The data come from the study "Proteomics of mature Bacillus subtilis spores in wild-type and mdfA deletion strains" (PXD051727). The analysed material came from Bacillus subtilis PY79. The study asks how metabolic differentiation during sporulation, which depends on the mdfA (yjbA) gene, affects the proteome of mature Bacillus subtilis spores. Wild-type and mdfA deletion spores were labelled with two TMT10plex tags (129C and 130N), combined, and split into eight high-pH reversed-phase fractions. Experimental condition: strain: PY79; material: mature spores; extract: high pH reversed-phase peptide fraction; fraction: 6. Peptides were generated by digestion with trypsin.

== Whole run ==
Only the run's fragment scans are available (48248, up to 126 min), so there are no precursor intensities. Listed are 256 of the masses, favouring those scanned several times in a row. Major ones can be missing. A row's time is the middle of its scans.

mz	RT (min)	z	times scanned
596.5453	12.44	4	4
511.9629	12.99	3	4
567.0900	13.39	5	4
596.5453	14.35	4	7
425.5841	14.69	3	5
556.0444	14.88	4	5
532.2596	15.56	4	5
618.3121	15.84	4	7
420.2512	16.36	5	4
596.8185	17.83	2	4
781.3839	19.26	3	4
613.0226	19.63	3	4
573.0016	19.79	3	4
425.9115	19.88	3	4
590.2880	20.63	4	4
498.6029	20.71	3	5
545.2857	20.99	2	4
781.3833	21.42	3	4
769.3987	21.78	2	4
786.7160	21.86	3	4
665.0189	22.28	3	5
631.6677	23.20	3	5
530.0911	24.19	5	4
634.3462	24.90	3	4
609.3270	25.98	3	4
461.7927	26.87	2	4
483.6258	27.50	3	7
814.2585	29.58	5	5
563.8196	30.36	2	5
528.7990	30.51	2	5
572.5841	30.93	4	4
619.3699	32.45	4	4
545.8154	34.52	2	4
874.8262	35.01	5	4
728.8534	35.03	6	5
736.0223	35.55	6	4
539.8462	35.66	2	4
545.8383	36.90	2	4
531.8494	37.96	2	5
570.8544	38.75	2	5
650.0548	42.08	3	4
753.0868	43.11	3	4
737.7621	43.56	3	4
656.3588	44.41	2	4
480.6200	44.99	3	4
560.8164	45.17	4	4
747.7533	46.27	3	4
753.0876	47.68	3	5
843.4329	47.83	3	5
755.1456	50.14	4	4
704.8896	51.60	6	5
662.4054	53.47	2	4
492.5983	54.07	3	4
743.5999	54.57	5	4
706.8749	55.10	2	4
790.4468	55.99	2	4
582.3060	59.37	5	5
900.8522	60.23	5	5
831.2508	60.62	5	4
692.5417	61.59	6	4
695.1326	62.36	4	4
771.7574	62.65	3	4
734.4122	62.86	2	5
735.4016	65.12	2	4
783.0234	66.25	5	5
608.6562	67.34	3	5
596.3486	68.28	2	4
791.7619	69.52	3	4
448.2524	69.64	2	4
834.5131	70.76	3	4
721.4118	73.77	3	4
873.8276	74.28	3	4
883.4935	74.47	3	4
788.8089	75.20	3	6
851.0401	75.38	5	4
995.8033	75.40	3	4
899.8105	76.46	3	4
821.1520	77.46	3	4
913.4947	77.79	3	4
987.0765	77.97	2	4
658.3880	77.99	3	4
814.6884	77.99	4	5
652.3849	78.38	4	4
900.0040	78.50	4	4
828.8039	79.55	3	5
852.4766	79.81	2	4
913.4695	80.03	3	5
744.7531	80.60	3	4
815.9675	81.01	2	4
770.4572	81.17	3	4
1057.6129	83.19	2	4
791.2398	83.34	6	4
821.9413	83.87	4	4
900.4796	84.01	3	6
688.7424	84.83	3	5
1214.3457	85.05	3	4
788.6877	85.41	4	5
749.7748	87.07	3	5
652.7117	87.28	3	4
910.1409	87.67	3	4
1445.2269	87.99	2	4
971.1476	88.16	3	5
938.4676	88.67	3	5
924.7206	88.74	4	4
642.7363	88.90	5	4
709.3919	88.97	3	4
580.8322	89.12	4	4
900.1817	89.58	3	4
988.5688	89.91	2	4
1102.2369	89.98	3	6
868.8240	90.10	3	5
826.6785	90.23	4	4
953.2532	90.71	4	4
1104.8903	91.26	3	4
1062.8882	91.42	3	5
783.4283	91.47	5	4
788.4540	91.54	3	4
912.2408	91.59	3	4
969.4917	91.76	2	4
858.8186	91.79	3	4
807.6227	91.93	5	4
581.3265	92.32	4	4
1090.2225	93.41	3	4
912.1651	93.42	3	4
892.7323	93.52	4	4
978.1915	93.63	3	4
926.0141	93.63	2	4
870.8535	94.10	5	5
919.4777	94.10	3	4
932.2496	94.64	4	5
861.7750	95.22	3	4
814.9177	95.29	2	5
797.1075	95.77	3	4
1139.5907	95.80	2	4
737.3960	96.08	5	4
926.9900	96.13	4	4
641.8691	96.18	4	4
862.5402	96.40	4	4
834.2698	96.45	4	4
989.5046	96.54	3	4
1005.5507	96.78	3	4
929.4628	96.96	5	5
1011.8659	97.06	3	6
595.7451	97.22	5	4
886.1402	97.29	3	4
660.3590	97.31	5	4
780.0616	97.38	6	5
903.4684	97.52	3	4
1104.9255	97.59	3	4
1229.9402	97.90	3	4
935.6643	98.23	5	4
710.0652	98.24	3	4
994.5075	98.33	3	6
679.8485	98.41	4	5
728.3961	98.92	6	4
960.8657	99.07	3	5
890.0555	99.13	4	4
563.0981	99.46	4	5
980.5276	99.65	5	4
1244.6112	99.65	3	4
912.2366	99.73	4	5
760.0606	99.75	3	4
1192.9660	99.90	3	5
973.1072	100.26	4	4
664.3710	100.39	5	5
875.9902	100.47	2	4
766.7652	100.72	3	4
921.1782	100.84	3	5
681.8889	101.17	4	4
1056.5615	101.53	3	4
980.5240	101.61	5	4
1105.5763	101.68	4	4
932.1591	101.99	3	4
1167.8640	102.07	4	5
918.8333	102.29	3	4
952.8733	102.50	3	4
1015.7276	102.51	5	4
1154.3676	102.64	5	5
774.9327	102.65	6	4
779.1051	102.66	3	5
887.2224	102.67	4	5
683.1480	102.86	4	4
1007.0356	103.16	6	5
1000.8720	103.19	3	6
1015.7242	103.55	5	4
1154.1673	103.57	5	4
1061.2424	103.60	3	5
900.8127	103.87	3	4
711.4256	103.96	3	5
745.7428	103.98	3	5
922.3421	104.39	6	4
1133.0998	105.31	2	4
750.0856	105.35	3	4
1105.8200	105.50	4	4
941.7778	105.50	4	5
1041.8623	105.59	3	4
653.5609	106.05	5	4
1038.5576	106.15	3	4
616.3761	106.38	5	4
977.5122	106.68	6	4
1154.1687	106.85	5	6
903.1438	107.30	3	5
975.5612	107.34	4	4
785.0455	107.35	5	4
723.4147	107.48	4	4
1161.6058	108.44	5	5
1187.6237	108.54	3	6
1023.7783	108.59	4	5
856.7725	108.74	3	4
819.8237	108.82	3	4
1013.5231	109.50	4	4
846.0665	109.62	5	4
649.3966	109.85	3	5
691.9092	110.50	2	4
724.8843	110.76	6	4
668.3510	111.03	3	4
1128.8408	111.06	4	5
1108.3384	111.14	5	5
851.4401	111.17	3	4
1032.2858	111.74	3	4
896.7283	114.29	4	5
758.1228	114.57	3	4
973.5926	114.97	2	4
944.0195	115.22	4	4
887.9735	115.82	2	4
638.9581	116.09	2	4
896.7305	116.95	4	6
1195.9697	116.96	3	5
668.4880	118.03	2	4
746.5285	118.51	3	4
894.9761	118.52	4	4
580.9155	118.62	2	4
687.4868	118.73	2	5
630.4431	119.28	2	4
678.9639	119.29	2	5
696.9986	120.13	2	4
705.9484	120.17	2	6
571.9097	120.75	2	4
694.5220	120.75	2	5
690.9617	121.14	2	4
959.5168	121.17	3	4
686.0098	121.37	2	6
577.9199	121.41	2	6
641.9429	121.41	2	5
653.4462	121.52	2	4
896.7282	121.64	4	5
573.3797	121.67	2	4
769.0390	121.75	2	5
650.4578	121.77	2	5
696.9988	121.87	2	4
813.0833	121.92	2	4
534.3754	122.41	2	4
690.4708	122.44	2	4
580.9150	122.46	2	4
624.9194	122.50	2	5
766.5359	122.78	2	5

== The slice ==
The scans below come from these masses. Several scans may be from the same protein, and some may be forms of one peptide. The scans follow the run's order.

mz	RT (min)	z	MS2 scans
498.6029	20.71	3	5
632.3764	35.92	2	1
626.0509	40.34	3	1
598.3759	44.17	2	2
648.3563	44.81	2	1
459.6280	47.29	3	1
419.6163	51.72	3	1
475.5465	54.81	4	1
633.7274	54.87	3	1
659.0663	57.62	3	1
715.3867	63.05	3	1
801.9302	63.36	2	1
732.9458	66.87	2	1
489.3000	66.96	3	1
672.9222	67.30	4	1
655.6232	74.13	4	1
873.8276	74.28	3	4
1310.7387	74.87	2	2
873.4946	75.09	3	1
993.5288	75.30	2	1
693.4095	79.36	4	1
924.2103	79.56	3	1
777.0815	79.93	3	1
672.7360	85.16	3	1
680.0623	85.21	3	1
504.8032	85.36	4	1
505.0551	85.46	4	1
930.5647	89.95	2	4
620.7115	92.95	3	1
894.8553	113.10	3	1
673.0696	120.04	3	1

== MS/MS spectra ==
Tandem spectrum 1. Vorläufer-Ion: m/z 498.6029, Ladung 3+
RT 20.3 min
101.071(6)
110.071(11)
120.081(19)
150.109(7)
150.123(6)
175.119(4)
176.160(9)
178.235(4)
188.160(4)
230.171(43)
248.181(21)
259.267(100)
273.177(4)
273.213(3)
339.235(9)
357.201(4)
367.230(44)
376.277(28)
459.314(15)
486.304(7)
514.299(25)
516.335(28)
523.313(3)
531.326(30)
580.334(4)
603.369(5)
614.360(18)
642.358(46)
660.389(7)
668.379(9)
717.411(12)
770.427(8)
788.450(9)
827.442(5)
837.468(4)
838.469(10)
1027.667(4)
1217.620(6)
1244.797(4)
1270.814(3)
Fragment assignments:
376.277 → y1 +K[+229.1629]
523.313 → y2 +M[+15.9949]
580.334 → y3 +G
367.230 → b1 +[+229.1629]-H
514.299 → b2 +F
642.358 → b3 +Q
357.201 → b4++ +A
827.442 → b6 +GG
459.314 → y2-CH4SO
516.335 → y3-CH4SO
603.369 → y4-CH4SO
660.389 → y5-CH4SO
717.411 → y6-CH4SO
788.450 → y7-CH4SO
339.235 → a1
486.304 → a2
614.360 → a3
101.071 → imm. Q
110.071 → imm. H
120.081 → imm. F
230.171 → intact tag
Hits:
* [+229.1629]-HFQAGGSGM[+15.9949]K[+229.1629], 0.99

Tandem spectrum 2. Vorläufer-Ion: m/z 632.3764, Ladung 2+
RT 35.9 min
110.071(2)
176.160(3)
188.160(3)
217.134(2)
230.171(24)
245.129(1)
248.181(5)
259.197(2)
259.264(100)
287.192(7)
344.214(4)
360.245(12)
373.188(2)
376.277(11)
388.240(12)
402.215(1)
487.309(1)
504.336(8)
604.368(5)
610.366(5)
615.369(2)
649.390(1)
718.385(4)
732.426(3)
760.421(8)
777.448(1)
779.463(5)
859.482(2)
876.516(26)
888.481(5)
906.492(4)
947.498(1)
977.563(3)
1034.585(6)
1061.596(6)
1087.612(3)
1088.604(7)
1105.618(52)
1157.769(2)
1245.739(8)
Fragment assignments:
376.277 → y1 +K[+229.1629]
504.336 → y2 +Q
779.463 → y4 +FQ
876.516 → y5 +P
977.563 → y6 +T
287.192 → b1 +[+229.1629]-G
388.240 → b2 +T
760.421 → b5 +PFQ
888.481 → b6 +Q
487.309 → y2-NH3
615.369 → y3-NH3
859.482 → y5-NH3
259.197 → a1
360.245 → a2
732.426 → a5
373.188 → int PFQ
230.171 → intact tag
Hits:
* [+229.1629]-GTPFQQK[+229.1629], 0.99

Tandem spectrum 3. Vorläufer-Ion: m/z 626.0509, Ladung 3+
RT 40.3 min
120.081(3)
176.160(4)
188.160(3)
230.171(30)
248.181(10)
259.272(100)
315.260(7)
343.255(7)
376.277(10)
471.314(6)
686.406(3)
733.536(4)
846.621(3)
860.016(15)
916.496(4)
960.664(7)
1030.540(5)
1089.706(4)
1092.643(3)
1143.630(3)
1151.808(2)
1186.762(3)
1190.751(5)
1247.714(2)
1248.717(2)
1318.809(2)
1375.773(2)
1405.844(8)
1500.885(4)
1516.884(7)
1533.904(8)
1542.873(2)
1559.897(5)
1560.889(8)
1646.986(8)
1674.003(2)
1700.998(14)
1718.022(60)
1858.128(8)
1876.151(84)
Fragment assignments:
376.277 → y1 +K[+229.1629]
733.536 → y2 +K[+229.1629]
846.621 → y3 +L
960.664 → y4 +N
1089.706 → y5 +E
1190.751 → y6 +T
1318.809 → y7 +Q
1405.844 → y8 +S
1533.904 → y9 +Q
343.255 → b1 +[+229.1629]-L
471.314 → b2 +Q
686.406 → b4 +SQ
916.496 → b6 +TE
1030.540 → b7 +N
1143.630 → b8 +L
1500.885 → b9 +K[+229.1629]
1516.884 → y9-NH3
315.260 → a1
1876.151 → p
230.171 → intact tag
Hits:
* [+229.1629]-LQSQTENLK[+229.1629]K[+229.1629], 0.99

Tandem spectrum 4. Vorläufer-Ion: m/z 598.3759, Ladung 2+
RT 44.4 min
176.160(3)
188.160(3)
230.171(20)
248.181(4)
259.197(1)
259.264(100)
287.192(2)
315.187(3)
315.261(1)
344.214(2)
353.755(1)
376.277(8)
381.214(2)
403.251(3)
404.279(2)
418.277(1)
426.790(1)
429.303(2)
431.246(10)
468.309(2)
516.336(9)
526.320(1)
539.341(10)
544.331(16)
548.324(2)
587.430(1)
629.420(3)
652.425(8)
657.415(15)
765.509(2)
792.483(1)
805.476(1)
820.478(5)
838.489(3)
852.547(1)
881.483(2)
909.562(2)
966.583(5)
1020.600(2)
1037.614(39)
Fragment assignments:
376.277 → y1 +K[+229.1629]
539.341 → y2 +Y
652.425 → y3 +I
765.509 → y4 +I
852.547 → y5 +S
909.562 → y6 +G
287.192 → b1 +[+229.1629]-G
344.214 → b2 +G
431.246 → b3 +S
544.331 → b4 +I
657.415 → b5 +I
820.478 → b6 +Y
526.320 → b4-H2O
259.197 → a1
403.251 → a3
516.336 → a4
629.420 → a5
792.483 → a6
230.171 → intact tag
Hits:
* [+229.1629]-GGSIIYK[+229.1629], 0.99

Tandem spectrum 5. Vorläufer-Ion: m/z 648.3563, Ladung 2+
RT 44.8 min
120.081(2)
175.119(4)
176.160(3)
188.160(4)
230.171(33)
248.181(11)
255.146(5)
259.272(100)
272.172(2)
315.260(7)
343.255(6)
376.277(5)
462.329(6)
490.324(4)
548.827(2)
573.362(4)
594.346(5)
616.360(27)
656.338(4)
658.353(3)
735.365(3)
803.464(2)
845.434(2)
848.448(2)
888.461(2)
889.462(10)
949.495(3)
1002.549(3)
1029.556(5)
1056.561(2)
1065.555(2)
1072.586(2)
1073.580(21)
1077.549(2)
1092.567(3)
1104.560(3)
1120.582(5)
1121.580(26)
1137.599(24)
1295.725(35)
Fragment assignments:
175.119 → y1 +R
272.172 → y2 +P
658.353 → y6
343.255 → b1 +[+229.1629]-I
490.324 → b2 +F
255.146 → y2-NH3
888.461 → y8-CH4SO
573.362 → b3-CH4SO
315.260 → a1
462.329 → a2
120.081 → imm. F
230.171 → intact tag
889.462 → y8-CH4SO iso1
Hits:
* [+229.1629]-IFM[+15.9949]PSTTPR at M+1, 0.85

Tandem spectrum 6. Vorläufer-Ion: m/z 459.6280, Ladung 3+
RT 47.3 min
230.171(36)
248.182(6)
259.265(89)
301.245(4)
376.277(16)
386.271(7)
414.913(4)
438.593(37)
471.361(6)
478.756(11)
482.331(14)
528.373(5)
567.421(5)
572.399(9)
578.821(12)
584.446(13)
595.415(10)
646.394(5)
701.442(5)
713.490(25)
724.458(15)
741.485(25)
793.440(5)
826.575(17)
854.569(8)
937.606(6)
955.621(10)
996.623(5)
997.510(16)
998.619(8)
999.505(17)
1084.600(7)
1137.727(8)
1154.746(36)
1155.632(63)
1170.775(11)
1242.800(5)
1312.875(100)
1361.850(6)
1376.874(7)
Fragment assignments:
376.277 → y1 +K[+229.1629]
386.271 → b1 +[+229.1629]-R
741.485 → b4 +IIE
854.569 → b5 +L
572.399 → y3-CH4SO
701.442 → y4-CH4SO
482.331 → b2-NH3
595.415 → b3-NH3
724.458 → b4-NH3
937.606 → b6-CH4SO
471.361 → a2
584.446 → a3
713.490 → a4
826.575 → a5
1376.874 → p
230.171 → intact tag
Hits:
* [+229.1629]-RIIELM[+15.9949]K[+229.1629], 0.99

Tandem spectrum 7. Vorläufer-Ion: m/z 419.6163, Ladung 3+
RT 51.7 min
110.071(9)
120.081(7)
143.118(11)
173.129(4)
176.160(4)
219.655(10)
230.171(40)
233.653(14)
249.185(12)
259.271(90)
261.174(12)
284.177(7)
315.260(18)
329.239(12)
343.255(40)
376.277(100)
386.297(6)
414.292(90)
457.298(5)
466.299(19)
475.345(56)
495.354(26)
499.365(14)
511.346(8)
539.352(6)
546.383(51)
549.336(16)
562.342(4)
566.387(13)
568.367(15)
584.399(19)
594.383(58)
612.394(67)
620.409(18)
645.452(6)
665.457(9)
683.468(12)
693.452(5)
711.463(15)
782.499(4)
Fragment assignments:
376.277 → y1 +K[+229.1629]
475.345 → y2 +V
546.383 → y3 +A
645.452 → y4 +V
343.255 → b1 +[+229.1629]-I
414.292 → b2 +A
511.346 → b3 +P
612.394 → b4 +T
711.463 → b5 +V
782.499 → b6 +A
594.383 → b4-H2O
693.452 → b5-H2O
315.260 → a1
386.297 → a2
584.399 → a4
683.468 → a5
230.171 → intact tag
Hits:
* [+229.1629]-IAPTVAVK[+229.1629], 0.99

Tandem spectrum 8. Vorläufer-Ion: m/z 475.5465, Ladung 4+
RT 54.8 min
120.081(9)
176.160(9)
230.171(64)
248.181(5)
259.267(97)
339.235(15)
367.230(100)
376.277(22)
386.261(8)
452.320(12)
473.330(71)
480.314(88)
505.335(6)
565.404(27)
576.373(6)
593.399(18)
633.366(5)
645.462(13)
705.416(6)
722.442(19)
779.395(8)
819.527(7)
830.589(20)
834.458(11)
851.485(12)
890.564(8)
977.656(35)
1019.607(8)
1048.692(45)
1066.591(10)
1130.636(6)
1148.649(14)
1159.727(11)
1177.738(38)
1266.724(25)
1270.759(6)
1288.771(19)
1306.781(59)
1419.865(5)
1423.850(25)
Fragment assignments:
376.277 → y1 +K[+229.1629]
473.330 → y2 +P
830.589 → y3 +K[+229.1629]
977.656 → y4 +F
1048.692 → y5 +A
1177.738 → y6 +E
1306.781 → y7 +E
1419.865 → y8 +I
367.230 → b1 +[+229.1629]-H
480.314 → b2 +L
593.399 → b3 +I
722.442 → b4 +E
851.485 → b5 +E
1159.727 → y6-H2O
1288.771 → y7-H2O
705.416 → b8-NH3++
339.235 → a1
452.320 → a2
565.404 → a3
505.335 → int FK[+229.1629]
576.373 → int AFK[+229.1629]
120.081 → imm. F
230.171 → intact tag
Hits:
* [+229.1629]-HLIEEAFK[+229.1629]PK[+229.1629], 0.99

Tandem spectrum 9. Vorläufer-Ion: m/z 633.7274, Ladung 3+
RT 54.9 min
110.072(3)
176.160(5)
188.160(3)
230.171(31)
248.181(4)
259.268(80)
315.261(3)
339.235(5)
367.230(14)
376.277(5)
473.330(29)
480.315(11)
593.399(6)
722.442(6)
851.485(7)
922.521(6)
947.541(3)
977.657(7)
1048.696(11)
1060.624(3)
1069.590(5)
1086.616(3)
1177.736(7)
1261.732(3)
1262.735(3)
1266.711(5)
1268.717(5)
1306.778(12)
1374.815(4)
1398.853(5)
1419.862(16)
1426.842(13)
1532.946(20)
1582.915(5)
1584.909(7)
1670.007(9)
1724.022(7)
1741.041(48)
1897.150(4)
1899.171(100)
The same neutral mass as scan 8, in a different charge state and at about the same time. Shared peaks include scan 8's b5, y1, y2, y4, y5, y6, y7 and y8.
Fragment assignments:
376.277 → y1 +K[+229.1629]
473.330 → y2 +P
977.657 → y4 +FK[+229.1629]
1048.696 → y5 +A
1177.736 → y6 +E
1306.778 → y7 +E
1419.862 → y8 +I
1532.946 → y9 +L
367.230 → b1 +[+229.1629]-H
480.315 → b2 +L
593.399 → b3 +I
722.442 → b4 +E
851.485 → b5 +E
922.521 → b6 +A
1069.590 → b7 +F
1426.842 → b8 +K[+229.1629]
339.235 → a1
1398.853 → a8
1899.171 → p
110.072 → imm. H
230.171 → intact tag
Hits:
* [+229.1629]-HLIEEAFK[+229.1629]PK[+229.1629], 0.99

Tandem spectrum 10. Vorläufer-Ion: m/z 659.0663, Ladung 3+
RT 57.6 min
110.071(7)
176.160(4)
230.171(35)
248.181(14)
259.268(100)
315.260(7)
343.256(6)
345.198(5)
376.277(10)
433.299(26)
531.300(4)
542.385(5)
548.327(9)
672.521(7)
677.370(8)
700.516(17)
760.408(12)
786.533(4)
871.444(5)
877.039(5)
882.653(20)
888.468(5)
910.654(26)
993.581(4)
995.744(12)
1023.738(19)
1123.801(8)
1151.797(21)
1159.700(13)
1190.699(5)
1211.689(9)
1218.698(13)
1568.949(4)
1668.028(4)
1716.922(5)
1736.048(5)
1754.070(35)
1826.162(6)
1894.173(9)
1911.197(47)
Fragment assignments:
376.277 → y1 +K[+229.1629]
433.299 → y2 +G
548.327 → y3 +D
677.370 → y4 +E
343.256 → b1 +[+229.1629]-I
700.516 → b2 +K[+229.1629]
910.654 → b4 +PL
1023.738 → b5 +L
1151.797 → b6 +Q
531.300 → y3-NH3
760.408 → y5-CH4SO
888.468 → y6-CH4SO
1211.689 → y9-CH4SO
1568.949 → y10-CH4SO
315.260 → a1
672.521 → a2
882.653 → a4
995.744 → a5
1123.801 → a6
230.171 → intact tag
Hits:
* [+229.1629]-IK[+229.1629]PLLQM[+15.9949]EDGK[+229.1629], 0.99

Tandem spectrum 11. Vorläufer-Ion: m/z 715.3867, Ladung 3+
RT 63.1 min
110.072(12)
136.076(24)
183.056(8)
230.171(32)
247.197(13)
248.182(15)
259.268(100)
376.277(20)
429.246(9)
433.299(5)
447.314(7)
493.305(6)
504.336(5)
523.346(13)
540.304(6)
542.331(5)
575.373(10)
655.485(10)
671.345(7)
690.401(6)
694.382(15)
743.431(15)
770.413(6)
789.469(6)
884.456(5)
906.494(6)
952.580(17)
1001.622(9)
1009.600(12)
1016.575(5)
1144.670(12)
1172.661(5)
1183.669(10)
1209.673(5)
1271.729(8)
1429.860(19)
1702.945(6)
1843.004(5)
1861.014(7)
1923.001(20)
Fragment assignments:
376.277 → y1 +K[+229.1629]
523.346 → y2 +F
743.431 → y4 +GY
906.494 → y5 +Y
1016.575 → b7
952.580 → b7-CH4SO
1009.600 → b8-CH4SO
1172.661 → b9-CH4SO
136.076 → imm. Y
230.171 → intact tag
Hits:
* [+229.1629]-RVVVM[+15.9949]ADGYYGYFK[+229.1629] at M+2, 0.85

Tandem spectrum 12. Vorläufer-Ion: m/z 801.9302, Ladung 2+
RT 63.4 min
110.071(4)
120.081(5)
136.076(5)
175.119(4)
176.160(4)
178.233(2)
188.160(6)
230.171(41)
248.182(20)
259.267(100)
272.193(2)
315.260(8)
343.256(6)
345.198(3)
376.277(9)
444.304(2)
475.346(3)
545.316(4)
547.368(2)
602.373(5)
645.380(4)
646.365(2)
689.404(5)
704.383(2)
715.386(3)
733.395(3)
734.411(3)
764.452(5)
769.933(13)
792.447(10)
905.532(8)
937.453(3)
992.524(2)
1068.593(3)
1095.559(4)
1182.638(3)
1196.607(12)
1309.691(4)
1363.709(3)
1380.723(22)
Fragment assignments:
175.119 → y1 +R
343.256 → b1 +[+229.1629]-I
444.304 → b2 +T
645.380 → b5 +GSG
792.447 → b6 +F
905.532 → b7 +L
1068.593 → b8 +Y
1182.638 → b9 +N
1095.559 → y10-CH4SO
1196.607 → y11-CH4SO
315.260 → a1
764.452 → a6
769.933 → p-CH4SO++
120.081 → imm. F
136.076 → imm. Y
230.171 → intact tag
Hits:
* [+229.1629]-ITGSGFLYNM[+15.9949]VR, 0.99

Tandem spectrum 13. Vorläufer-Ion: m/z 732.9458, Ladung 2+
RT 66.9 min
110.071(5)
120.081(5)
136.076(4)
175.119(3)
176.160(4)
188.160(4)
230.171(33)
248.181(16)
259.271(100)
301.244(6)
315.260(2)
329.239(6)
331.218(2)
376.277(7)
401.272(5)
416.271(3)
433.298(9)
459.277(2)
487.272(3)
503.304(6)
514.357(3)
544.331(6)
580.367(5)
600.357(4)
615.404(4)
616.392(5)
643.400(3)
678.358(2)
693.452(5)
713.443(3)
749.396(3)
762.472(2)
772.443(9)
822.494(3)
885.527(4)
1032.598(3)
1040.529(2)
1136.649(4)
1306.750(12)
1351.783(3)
Fragment assignments:
376.277 → y1 +K[+229.1629]
433.298 → y2 +G
580.367 → y3 +F
693.452 → y4 +L
822.494 → y5 +E
1136.649 → y8 +SQV
329.239 → b1 +[+229.1629]-V
416.271 → b2 +S
544.331 → b3 +Q
643.400 → b4 +V
772.443 → b5 +E
885.527 → b6 +L
1032.598 → b7 +F
301.244 → a1
615.404 → a4
120.081 → imm. F
230.171 → intact tag
Hits:
* [+229.1629]-VSQVELFGK[+229.1629], 0.99

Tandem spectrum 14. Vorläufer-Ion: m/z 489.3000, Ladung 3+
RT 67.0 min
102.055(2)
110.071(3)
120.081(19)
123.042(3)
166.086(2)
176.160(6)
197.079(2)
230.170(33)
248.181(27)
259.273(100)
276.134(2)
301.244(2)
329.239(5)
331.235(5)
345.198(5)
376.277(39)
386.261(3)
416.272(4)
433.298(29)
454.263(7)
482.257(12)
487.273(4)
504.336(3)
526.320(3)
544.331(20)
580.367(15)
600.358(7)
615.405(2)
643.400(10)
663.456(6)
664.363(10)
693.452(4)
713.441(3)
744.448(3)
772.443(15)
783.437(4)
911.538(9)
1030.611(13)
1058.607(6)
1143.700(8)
Fragment assignments:
376.277 → y1 +K[+229.1629]
433.298 → y2 +G
580.367 → y3 +F
693.452 → y4 +L
329.239 → b1 +[+229.1629]-V
416.272 → b2 +S
544.331 → b3 +Q
643.400 → b4 +V
772.443 → b5 +E
526.320 → b3-H2O
301.244 → a1
615.405 → a4
744.448 → a5
102.055 → imm. E
120.081 → imm. F
230.170 → intact tag
Hits:
* [+229.1629]-VSQVELFGK[+229.1629] at M+1, 0.99

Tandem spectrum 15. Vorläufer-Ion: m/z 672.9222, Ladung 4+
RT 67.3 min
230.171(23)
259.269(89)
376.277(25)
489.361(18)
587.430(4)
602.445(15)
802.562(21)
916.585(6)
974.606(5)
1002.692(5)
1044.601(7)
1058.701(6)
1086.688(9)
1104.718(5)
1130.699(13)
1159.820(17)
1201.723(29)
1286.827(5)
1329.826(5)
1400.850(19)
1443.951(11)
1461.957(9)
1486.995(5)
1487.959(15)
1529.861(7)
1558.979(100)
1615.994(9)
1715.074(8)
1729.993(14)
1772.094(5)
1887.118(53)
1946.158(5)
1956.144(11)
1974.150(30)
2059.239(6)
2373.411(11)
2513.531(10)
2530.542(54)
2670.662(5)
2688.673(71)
Fragment assignments: none
Hits: no peptide assigned

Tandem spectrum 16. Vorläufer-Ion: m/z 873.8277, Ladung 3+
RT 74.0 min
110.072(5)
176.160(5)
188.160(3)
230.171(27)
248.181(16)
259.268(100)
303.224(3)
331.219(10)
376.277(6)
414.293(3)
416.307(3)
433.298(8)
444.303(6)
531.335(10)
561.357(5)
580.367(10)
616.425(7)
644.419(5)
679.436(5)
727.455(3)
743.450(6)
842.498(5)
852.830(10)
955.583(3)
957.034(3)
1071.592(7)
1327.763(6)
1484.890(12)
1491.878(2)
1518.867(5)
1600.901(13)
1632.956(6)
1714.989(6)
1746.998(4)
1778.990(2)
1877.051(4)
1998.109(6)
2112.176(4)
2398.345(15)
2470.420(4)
Fragment assignments:
376.277 → y1 +K[+229.1629]
433.298 → y2 +G
580.367 → y3 +F
679.436 → y4 +V
842.498 → y5 +Y
955.583 → y6 +I
1484.890 → y9 +GK[+229.1629]D
331.219 → b1 +[+229.1629]-T
444.303 → b2 +I
531.335 → b3 +S
644.419 → b4 +I
2112.176 → y15-CH4SO
727.455 → b5-CH4SO
1071.592 → b8-CH4SO
1600.901 → b11-CH4SO
1877.051 → b13-CH4SO
303.224 → a1
416.307 → a2
616.425 → a4
230.171 → intact tag
Hits:
* [+229.1629]-TISIM[+15.9949]QTN[+0.9840]GK[+229.1629]DIYVFGK[+229.1629], 0.85

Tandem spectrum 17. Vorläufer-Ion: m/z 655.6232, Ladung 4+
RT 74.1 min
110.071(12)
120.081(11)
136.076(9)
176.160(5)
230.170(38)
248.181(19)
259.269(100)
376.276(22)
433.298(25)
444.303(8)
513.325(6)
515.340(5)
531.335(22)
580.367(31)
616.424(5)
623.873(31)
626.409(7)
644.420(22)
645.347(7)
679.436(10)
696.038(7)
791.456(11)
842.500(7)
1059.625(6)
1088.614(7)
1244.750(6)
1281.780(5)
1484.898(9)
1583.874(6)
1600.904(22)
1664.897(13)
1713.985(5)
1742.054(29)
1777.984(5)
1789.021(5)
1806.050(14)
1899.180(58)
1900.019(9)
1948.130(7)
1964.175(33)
The same neutral mass as scan 16, in a different charge state and at about the same time. The peaks in common include that scan's b3, b4, y1, y2, y3, y4, y5 and y9.
Fragment assignments:
376.276 → y1 +K[+229.1629]
433.298 → y2 +G
580.367 → y3 +F
679.436 → y4 +V
842.500 → y5 +Y
1484.898 → y9
444.303 → b2 +[+229.1629]-TI
531.335 → b3 +S
644.420 → b4 +I
791.456 → b5 +M[+15.9949]
1664.897 → b11
1777.984 → b12 +I
513.325 → b3-H2O
626.409 → b4-H2O
1600.904 → b11-CH4SO
1713.985 → b12-CH4SO
616.424 → a4
645.347 → int N[+0.9840]GK[+229.1629]D
120.081 → imm. F
136.076 → imm. Y
230.170 → intact tag
Hits:
* [+229.1629]-TISIM[+15.9949]QTN[+0.9840]GK[+229.1629]DIYVFGK[+229.1629], 0.90

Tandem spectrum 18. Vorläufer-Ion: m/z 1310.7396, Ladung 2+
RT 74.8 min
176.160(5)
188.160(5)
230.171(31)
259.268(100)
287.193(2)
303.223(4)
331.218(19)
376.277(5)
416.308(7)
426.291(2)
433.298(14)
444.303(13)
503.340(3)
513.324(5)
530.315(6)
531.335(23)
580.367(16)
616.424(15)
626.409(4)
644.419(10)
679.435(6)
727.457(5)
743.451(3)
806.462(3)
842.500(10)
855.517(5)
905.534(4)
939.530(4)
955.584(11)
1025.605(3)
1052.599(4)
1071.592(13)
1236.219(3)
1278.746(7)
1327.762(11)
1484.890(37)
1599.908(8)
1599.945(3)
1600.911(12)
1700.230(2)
Fragment assignments:
376.277 → y1 +K[+229.1629]
433.298 → y2 +G
580.367 → y3 +F
679.435 → y4 +V
842.500 → y5 +Y
955.584 → y6 +I
1484.890 → y9 +GK[+229.1629]D
1599.908 → y10 +N[+0.9840]
331.218 → b1 +[+229.1629]-T
444.303 → b2 +I
531.335 → b3 +S
644.419 → b4 +I
1052.599 → y7-H2O
426.291 → b2-H2O
513.324 → b3-H2O
626.409 → b4-H2O
727.457 → b5-CH4SO
855.517 → b6-CH4SO
1071.592 → b8-CH4SO
303.223 → a1
416.308 → a2
503.340 → a3
616.424 → a4
530.315 → int N[+0.9840]GK[+229.1629]
230.171 → intact tag
1600.911 → y10 iso1
Hits:
* [+229.1629]-TISIM[+15.9949]QTN[+0.9840]GK[+229.1629]DIYVFGK[+229.1629] at M+1, 0.90

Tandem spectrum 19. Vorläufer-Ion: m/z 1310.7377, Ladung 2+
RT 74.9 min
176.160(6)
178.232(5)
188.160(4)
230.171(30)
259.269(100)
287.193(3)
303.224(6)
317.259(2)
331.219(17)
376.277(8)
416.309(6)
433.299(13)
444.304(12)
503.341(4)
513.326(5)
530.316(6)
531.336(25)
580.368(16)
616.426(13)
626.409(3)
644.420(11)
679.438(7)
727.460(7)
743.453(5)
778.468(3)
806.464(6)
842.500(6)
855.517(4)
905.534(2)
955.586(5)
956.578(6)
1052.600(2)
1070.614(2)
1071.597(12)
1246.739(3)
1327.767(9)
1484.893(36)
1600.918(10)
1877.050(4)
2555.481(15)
Fragment assignments:
376.277 → y1 +K[+229.1629]
433.299 → y2 +G
580.368 → y3 +F
679.438 → y4 +V
842.500 → y5 +Y
955.586 → y6 +I
1070.614 → y7 +D
1484.893 → y9 +GK[+229.1629]
331.219 → b1 +[+229.1629]-T
444.304 → b2 +I
531.336 → b3 +S
644.420 → b4 +I
1052.600 → y7-H2O
513.326 → b3-H2O
626.409 → b4-H2O
727.460 → b5-CH4SO
855.517 → b6-CH4SO
1071.597 → b8-CH4SO
1877.050 → b13-CH4SO
303.224 → a1
416.309 → a2
503.341 → a3
616.426 → a4
530.316 → int N[+0.9840]GK[+229.1629]
230.171 → intact tag
Hits:
* [+229.1629]-TISIM[+15.9949]QTN[+0.9840]GK[+229.1629]DIYVFGK[+229.1629] at M+1, 0.90

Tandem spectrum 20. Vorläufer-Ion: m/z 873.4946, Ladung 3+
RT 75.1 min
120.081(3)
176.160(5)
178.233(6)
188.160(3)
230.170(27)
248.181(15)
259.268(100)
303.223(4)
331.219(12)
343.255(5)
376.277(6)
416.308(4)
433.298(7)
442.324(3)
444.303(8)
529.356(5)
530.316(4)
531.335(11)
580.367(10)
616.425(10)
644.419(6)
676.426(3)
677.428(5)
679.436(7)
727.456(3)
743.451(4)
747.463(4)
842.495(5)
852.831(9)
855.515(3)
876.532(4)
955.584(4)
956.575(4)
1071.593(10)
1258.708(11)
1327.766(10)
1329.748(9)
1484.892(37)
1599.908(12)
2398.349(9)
Against scan 16, the neutral mass is about 1.00 Da lighter. Recurring here: scan 16's b4, y1, y2, y3, y4, y5, y6 and y9.
Fragment assignments:
376.277 → y1 +K[+229.1629]
433.298 → y2 +G
580.367 → y3 +F
679.436 → y4 +V
842.495 → y5 +Y
955.584 → y6 +I
1484.892 → y9 +GK[+229.1629]D
331.219 → b1 +[+229.1629]-T
444.303 → b2 +I
531.335 → b3 +S
644.419 → b4 +I
727.456 → b5-CH4SO
855.515 → b6-CH4SO
1599.908 → b11-CH4SO
303.223 → a1
416.308 → a2
616.425 → a4
530.316 → int GK[+229.1629]D
120.081 → imm. F
230.170 → intact tag
Hits:
* [+229.1629]-TISIM[+15.9949]QTNGK[+229.1629]DIYVFGK[+229.1629], 0.90

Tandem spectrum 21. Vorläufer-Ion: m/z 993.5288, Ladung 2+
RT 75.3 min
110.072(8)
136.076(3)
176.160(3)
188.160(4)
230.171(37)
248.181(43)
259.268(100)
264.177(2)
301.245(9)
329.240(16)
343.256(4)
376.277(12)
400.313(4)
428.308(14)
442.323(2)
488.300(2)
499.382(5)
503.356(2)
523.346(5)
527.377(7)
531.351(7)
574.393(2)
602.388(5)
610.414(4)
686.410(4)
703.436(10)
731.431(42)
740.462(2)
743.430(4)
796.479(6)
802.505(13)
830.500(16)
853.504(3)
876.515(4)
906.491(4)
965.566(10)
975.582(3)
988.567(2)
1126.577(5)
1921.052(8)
Fragment assignments:
376.277 → y1 +K[+229.1629]
523.346 → y2 +F
686.410 → y3 +Y
743.430 → y4 +G
906.491 → y5 +Y
1126.577 → y7 +GY
329.240 → b1 +[+229.1629]-V
428.308 → b2 +V
527.377 → b3 +V
610.414 → b4-CH4SO
796.479 → b6-CH4SO
853.504 → b7-CH4SO
301.245 → a1
400.313 → a2
499.382 → a3
136.076 → imm. Y
230.171 → intact tag
Hits:
* [+229.1629]-VVVM[+15.9949]ADGYYGYFK[+229.1629], 0.99

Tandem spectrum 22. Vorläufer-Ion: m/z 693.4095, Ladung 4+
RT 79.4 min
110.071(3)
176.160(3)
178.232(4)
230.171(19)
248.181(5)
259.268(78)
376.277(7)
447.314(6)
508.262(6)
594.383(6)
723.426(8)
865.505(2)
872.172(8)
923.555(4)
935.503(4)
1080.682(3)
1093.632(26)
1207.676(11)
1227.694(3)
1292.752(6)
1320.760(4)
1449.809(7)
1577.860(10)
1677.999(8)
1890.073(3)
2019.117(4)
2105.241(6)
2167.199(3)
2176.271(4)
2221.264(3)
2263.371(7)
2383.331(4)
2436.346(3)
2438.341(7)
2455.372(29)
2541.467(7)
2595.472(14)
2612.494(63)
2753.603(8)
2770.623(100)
Fragment assignments:
376.277 → y1 +K[+229.1629]
447.314 → y2 +A
594.383 → y3 +F
723.426 → y4 +E
1080.682 → y5 +K[+229.1629]
1677.999 → y10
2263.371 → y13 +K[+229.1629]LD
508.262 → b2 +[+229.1629]-YD
1093.632 → b5 +K[+229.1629]LD
1207.676 → b6 +N
1320.760 → b7 +I
1449.809 → b8 +E
1577.860 → b9 +Q
2770.623 → p
230.171 → intact tag
Hits:
* [+229.1629]-YDK[+229.1629]LDNIEQLK[+229.1629]EFAK[+229.1629], 0.99

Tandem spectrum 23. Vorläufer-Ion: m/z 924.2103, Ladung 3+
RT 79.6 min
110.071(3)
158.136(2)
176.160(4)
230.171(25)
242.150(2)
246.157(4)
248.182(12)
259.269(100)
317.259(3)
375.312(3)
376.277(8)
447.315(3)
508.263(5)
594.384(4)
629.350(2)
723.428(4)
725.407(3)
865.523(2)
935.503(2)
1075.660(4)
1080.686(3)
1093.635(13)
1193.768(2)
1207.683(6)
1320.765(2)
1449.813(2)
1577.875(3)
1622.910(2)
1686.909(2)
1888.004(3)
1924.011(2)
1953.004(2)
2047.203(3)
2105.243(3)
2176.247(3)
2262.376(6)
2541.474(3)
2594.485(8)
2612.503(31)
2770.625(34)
The same neutral mass as scan 22, in a different charge state and at about the same time. The peaks in common include scan 22's b7, b8, b9, y1, y2, y3, y4 and y5.
Fragment assignments:
376.277 → y1 +K[+229.1629]
447.315 → y2 +A
594.384 → y3 +F
723.428 → y4 +E
1080.686 → y5 +K[+229.1629]
1193.768 → y6 +L
508.263 → b2 +[+229.1629]-YD
865.523 → b3 +K[+229.1629]
1093.635 → b5 +LD
1207.683 → b6 +N
1320.765 → b7 +I
1449.813 → b8 +E
725.407 → b8++
1577.875 → b9 +Q
2770.625 → p
230.171 → intact tag
Hits:
* [+229.1629]-YDK[+229.1629]LDNIEQLK[+229.1629]EFAK[+229.1629], 0.99

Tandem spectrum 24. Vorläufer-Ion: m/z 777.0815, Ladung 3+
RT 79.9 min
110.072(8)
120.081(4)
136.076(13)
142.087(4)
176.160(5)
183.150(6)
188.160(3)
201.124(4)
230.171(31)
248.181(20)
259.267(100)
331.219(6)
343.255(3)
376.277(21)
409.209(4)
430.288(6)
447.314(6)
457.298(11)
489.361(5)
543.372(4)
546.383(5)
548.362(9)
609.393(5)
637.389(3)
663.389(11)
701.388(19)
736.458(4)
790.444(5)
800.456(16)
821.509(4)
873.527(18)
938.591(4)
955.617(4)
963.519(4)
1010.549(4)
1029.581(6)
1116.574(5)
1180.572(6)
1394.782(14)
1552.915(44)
Fragment assignments:
376.277 → y1 +K[+229.1629]
447.314 → y2 +A
548.362 → y3 +T
663.389 → y4 +D
873.527 → y6 +PI
343.255 → b1 +[+229.1629]-L
457.298 → b2 +N
701.388 → b4 +PM[+15.9949]
800.456 → b5 +V
963.519 → b6 +Y
1180.572 → b8 +C[+57.0215]G
430.288 → y2-NH3
637.389 → b4-CH4SO
736.458 → b5-CH4SO
1116.574 → b8-CH4SO
136.076 → imm. Y
230.171 → intact tag
Hits:
* [+229.1629]-LNPM[+15.9949]VYC[+57.0215]GLYPIDTAK[+229.1629], 0.99

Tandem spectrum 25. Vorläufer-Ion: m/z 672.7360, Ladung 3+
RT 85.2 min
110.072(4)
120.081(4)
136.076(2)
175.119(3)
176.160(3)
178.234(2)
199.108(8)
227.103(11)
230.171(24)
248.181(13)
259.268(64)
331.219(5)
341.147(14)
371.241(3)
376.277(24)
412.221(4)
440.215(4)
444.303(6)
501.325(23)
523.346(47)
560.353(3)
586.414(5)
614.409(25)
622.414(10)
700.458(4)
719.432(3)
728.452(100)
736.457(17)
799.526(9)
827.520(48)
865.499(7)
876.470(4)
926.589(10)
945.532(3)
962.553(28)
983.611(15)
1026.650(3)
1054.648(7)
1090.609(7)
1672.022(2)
Fragment assignments:
376.277 → y1 +K[+229.1629]
523.346 → y2 +F
622.414 → y3 +V
736.457 → y4 +N
865.499 → y5 +E
962.553 → y6 +P
1090.609 → y8 +GA
331.219 → b1 +[+229.1629]-T
444.303 → b2 +L
501.325 → b3 +G
614.409 → b4 +I
728.452 → b5 +N
827.520 → b6 +V
926.589 → b7 +V
983.611 → b8 +G
1054.648 → b9 +A
719.432 → y4-NH3
945.532 → y6-NH3
586.414 → a4
700.458 → a5
799.526 → a6
1026.650 → a9
199.108 → int PE-CO
227.103 → int PE
341.147 → int PEN
440.215 → int PENV
120.081 → imm. F
230.171 → intact tag
Hits:
* [+229.1629]-TLGINVVGAPENVFK[+229.1629], 0.99

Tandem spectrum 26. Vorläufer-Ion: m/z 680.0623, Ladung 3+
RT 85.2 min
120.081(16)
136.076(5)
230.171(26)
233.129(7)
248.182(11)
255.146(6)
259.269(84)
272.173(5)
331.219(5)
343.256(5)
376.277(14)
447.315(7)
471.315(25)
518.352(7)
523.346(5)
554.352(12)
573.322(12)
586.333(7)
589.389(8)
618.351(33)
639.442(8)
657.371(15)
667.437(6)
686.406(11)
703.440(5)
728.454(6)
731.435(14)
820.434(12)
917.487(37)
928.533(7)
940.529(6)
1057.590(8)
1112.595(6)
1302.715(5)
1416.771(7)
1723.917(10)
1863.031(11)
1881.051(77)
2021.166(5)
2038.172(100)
Fragment assignments:
376.277 → y1 +K[+229.1629]
523.346 → y2 +F
1112.595 → y8
331.219 → b1 +[+229.1629]-T
728.454 → b5
1416.771 → b12
2038.172 → p
120.081 → imm. F
230.171 → intact tag
Hits:
* [+229.1629]-TLGINVVGAPENVFK[+229.1629], carrying a sodium ion in place of a proton (+21.982 Da) at an undetermined site, 0.40

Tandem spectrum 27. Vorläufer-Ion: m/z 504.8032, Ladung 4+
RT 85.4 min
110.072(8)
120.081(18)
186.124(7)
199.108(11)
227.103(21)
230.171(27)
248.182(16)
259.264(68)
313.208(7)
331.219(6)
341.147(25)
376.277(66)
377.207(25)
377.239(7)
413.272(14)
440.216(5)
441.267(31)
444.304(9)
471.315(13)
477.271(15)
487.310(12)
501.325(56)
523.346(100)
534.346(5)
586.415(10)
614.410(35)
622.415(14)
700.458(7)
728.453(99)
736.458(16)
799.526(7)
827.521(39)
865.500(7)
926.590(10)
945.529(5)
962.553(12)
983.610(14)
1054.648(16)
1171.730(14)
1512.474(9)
The same neutral mass as scan 25, in a different charge state and at about the same time. Recurring here: that scan's b8, b9, y1, y2, y3, y4, y5 and y6.
Fragment assignments:
376.277 → y1 +K[+229.1629]
523.346 → y2 +F
622.415 → y3 +V
736.458 → y4 +N
865.500 → y5 +E
962.553 → y6 +P
331.219 → b1 +[+229.1629]-T
444.304 → b2 +L
501.325 → b3 +G
614.410 → b4 +I
728.453 → b5 +N
827.521 → b6 +V
926.590 → b7 +V
983.610 → b8 +G
1054.648 → b9 +A
945.529 → y6-NH3
586.415 → a4
700.458 → a5
799.526 → a6
199.108 → int PE-CO
227.103 → int PE
341.147 → int PEN
440.216 → int PENV
120.081 → imm. F
230.171 → intact tag
Hits:
* [+229.1629]-TLGINVVGAPENVFK[+229.1629], 0.99

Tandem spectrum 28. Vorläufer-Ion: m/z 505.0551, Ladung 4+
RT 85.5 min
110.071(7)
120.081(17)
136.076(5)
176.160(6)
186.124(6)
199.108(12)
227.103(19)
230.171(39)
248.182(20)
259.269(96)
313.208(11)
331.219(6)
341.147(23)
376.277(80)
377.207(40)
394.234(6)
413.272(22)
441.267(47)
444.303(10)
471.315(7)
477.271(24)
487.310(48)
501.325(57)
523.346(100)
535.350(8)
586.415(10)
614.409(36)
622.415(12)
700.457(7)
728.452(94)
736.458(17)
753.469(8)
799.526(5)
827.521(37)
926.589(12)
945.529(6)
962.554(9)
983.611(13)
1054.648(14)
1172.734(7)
Fragment assignments:
376.277 → y1 +K[+229.1629]
523.346 → y2 +F
622.415 → y3 +V
736.458 → y4 +N
962.554 → y6 +PE
331.219 → b1 +[+229.1629]-T
444.303 → b2 +L
501.325 → b3 +G
614.409 → b4 +I
728.452 → b5 +N
827.521 → b6 +V
926.589 → b7 +V
983.611 → b8 +G
1054.648 → b9 +A
945.529 → y6-NH3
586.415 → a4
700.457 → a5
799.526 → a6
199.108 → int PE-CO
227.103 → int PE
341.147 → int PEN
120.081 → imm. F
230.171 → intact tag
Hits:
* [+229.1629]-TLGINVVGAPENVFK[+229.1629] at M+1, 0.99

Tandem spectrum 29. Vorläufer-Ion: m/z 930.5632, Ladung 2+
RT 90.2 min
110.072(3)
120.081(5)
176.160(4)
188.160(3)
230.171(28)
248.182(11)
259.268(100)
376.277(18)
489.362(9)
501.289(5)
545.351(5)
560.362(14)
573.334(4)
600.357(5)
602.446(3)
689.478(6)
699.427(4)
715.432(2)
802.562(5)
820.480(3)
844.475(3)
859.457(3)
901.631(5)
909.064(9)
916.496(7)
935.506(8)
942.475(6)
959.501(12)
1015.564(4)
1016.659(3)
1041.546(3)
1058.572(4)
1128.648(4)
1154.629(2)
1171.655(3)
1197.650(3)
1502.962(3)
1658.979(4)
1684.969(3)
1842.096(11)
Fragment assignments:
376.277 → y1 +K[+229.1629]
489.362 → y2 +L
602.446 → y3 +I
689.478 → y4 +S
802.562 → y5 +L
901.631 → y6 +V
959.501 → b7
1058.572 → b8 +V
1171.655 → b9 +L
715.432 → y11-NH3++
501.289 → a3
230.171 → intact tag
Hits:
* [+229.1629]-SPDM[+15.9949]IIGVLSILK[+229.1629], 0.99

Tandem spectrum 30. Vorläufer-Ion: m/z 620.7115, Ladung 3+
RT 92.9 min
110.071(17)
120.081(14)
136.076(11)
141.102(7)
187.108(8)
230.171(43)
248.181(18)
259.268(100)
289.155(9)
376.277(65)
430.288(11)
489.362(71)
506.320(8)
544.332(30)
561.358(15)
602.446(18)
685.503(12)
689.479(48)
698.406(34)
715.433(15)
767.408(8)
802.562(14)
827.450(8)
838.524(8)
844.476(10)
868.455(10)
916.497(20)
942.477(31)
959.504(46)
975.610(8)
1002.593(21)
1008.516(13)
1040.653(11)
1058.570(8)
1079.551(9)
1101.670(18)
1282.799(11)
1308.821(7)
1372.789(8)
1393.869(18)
Same neutral mass as scan 29, in a different charge state, but 3 min later. Shared peaks include scan 29's b7, b8, y1, y2, y3, y4 and y5.
Fragment assignments:
376.277 → y1 +K[+229.1629]
489.362 → y2 +L
602.446 → y3 +I
689.479 → y4 +S
802.562 → y5 +L
959.504 → b7
1058.570 → b8 +V
715.433 → y11-NH3++
230.171 → intact tag
Hits:
* [+229.1629]-SPDM[+15.9949]IIGVLSILK[+229.1629], 0.99

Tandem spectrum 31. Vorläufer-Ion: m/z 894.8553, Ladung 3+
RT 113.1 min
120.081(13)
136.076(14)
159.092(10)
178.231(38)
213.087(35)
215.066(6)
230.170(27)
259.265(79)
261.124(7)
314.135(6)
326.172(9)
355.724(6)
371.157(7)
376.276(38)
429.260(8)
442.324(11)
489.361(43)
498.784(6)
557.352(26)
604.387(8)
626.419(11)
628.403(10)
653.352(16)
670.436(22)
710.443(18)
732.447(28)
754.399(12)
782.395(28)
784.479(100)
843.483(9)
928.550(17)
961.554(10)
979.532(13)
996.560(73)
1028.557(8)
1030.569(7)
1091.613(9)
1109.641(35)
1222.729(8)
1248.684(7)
Fragment assignments:
376.276 → y1 +K[+229.1629]
489.361 → y2 +I
604.387 → y3 +D
732.447 → y5 +GA
961.554 → y7 +TQ
1248.684 → y9 +WT
442.324 → b2 +[+229.1629]-VI
557.352 → b3 +D
670.436 → b4 +L
784.479 → b5 +N
996.560 → b7 +PD
1109.641 → b8 +L
1222.729 → b9 +I
843.483 → y6-NH3
979.532 → b7-NH3
213.087 → int PD
326.172 → int PDL
159.092 → imm. W
230.170 → intact tag
Hits:
* [+229.1629]-VIDLNPDLIIVWTTQGADIK[+229.1629], 0.99

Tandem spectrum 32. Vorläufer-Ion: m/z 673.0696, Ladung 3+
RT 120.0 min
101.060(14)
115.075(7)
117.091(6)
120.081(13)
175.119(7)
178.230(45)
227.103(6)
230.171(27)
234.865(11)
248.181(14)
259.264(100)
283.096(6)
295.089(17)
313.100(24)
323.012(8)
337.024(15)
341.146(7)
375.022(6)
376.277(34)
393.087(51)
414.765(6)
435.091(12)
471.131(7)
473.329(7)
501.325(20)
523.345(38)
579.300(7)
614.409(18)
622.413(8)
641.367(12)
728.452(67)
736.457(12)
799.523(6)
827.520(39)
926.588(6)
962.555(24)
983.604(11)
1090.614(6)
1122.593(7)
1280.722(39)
Fragment assignments:
376.277 → y1 +K[+229.1629]
523.345 → y2 +F
622.413 → y3 +V
736.457 → y4 +N
962.555 → y6 +PE
1090.614 → y8 +GA
501.325 → b3 +[+229.1629]-TLG
614.409 → b4 +I
728.452 → b5 +N
827.520 → b6 +V
926.588 → b7 +V
983.604 → b8 +G
473.329 → a3
799.523 → a6
227.103 → int PE
341.146 → int PEN
120.081 → imm. F
230.171 → intact tag
Hits:
* [+229.1629]-TLGINVVGAPENVFK[+229.1629] at M+1, 0.99

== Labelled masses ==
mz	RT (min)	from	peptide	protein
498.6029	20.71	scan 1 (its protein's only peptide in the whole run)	[+229.1629]-HFQAGGSGM[+15.9949]K[+229.1629]	ykuV (rests on one peptide)
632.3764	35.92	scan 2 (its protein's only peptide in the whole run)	[+229.1629]-GTPFQQK[+229.1629]	ogt (rests on one peptide)
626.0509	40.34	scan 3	[+229.1629]-LQSQTENLK[+229.1629]K[+229.1629]	-
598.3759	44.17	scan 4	[+229.1629]-GGSIIYK[+229.1629]	fhuD
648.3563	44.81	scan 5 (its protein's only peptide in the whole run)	[+229.1629]-IFM[+15.9949]PSTTPR at M+1	ilvA (rests on one peptide)
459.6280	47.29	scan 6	[+229.1629]-RIIELM[+15.9949]K[+229.1629]	yitS
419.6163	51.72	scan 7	[+229.1629]-IAPTVAVK[+229.1629]	fhuD
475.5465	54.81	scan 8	[+229.1629]-HLIEEAFK[+229.1629]PK[+229.1629]	yitS
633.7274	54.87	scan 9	[+229.1629]-HLIEEAFK[+229.1629]PK[+229.1629]	yitS
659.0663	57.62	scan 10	[+229.1629]-IK[+229.1629]PLLQM[+15.9949]EDGK[+229.1629]	yitS
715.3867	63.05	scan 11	[+229.1629]-RVVVM[+15.9949]ADGYYGYFK[+229.1629] at M+2	fhuD
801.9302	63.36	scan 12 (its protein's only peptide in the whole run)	[+229.1629]-ITGSGFLYNM[+15.9949]VR	truA (rests on one peptide)
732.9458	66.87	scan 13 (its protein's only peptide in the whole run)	[+229.1629]-VSQVELFGK[+229.1629]	ilvA (rests on one peptide)
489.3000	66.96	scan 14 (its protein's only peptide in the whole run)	[+229.1629]-VSQVELFGK[+229.1629] at M+1	ilvA (rests on one peptide)
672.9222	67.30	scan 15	not assigned	-
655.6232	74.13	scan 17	[+229.1629]-TISIM[+15.9949]QTN[+0.9840]GK[+229.1629]DIYVFGK[+229.1629]	fhuD
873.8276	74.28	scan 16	[+229.1629]-TISIM[+15.9949]QTN[+0.9840]GK[+229.1629]DIYVFGK[+229.1629]	fhuD
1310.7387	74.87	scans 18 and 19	[+229.1629]-TISIM[+15.9949]QTN[+0.9840]GK[+229.1629]DIYVFGK[+229.1629] at M+1	fhuD
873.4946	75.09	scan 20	[+229.1629]-TISIM[+15.9949]QTNGK[+229.1629]DIYVFGK[+229.1629]	fhuD
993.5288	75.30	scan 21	[+229.1629]-VVVM[+15.9949]ADGYYGYFK[+229.1629]	fhuD
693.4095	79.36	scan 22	[+229.1629]-YDK[+229.1629]LDNIEQLK[+229.1629]EFAK[+229.1629]	fhuD
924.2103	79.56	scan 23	[+229.1629]-YDK[+229.1629]LDNIEQLK[+229.1629]EFAK[+229.1629]	fhuD
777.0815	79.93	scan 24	[+229.1629]-LNPM[+15.9949]VYC[+57.0215]GLYPIDTAK[+229.1629]	lepA
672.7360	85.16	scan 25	[+229.1629]-TLGINVVGAPENVFK[+229.1629]	fhuD
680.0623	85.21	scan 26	[+229.1629]-TLGINVVGAPENVFK[+229.1629] + a sodium ion in place of a proton (+21.982 Da) (site open) (only a guess)	fhuD, if the peptide is right
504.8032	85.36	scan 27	[+229.1629]-TLGINVVGAPENVFK[+229.1629]	fhuD
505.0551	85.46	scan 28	[+229.1629]-TLGINVVGAPENVFK[+229.1629] at M+1	fhuD
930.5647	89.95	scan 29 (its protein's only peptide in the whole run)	[+229.1629]-SPDM[+15.9949]IIGVLSILK[+229.1629]	ppsB (rests on one peptide)
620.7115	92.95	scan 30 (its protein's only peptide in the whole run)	[+229.1629]-SPDM[+15.9949]IIGVLSILK[+229.1629]	ppsB (rests on one peptide)
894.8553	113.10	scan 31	[+229.1629]-VIDLNPDLIIVWTTQGADIK[+229.1629]	fhuD
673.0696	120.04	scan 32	[+229.1629]-TLGINVVGAPENVFK[+229.1629] at M+1	fhuD

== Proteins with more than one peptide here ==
- Scans 4, 7, 11, 16, 17, 18, 19, 20, 21, 22, 23, 25, 27, 28, 31 and 32: 8 peptides of Iron(3+)-hydroxamate-binding protein FhuD (fhuD, P37580). These scans cover residues 60-88, 111-130, 135-157, 191-207 and 212-218 of its 315 residues. Scan 26 may belong here too.
- Scans 5, 13 and 14: 2 peptides of L-threonine dehydratase biosynthetic IlvA (ilvA, P37946). These scans cover residues 105-113 and 116-124 of its 422 residues.
- Scans 6, 8, 9 and 10: 3 peptides of DegV domain-containing protein YitS (yitS, P70945). These scans cover residues 188-198, 214-220 and 247-256 of its 283 residues.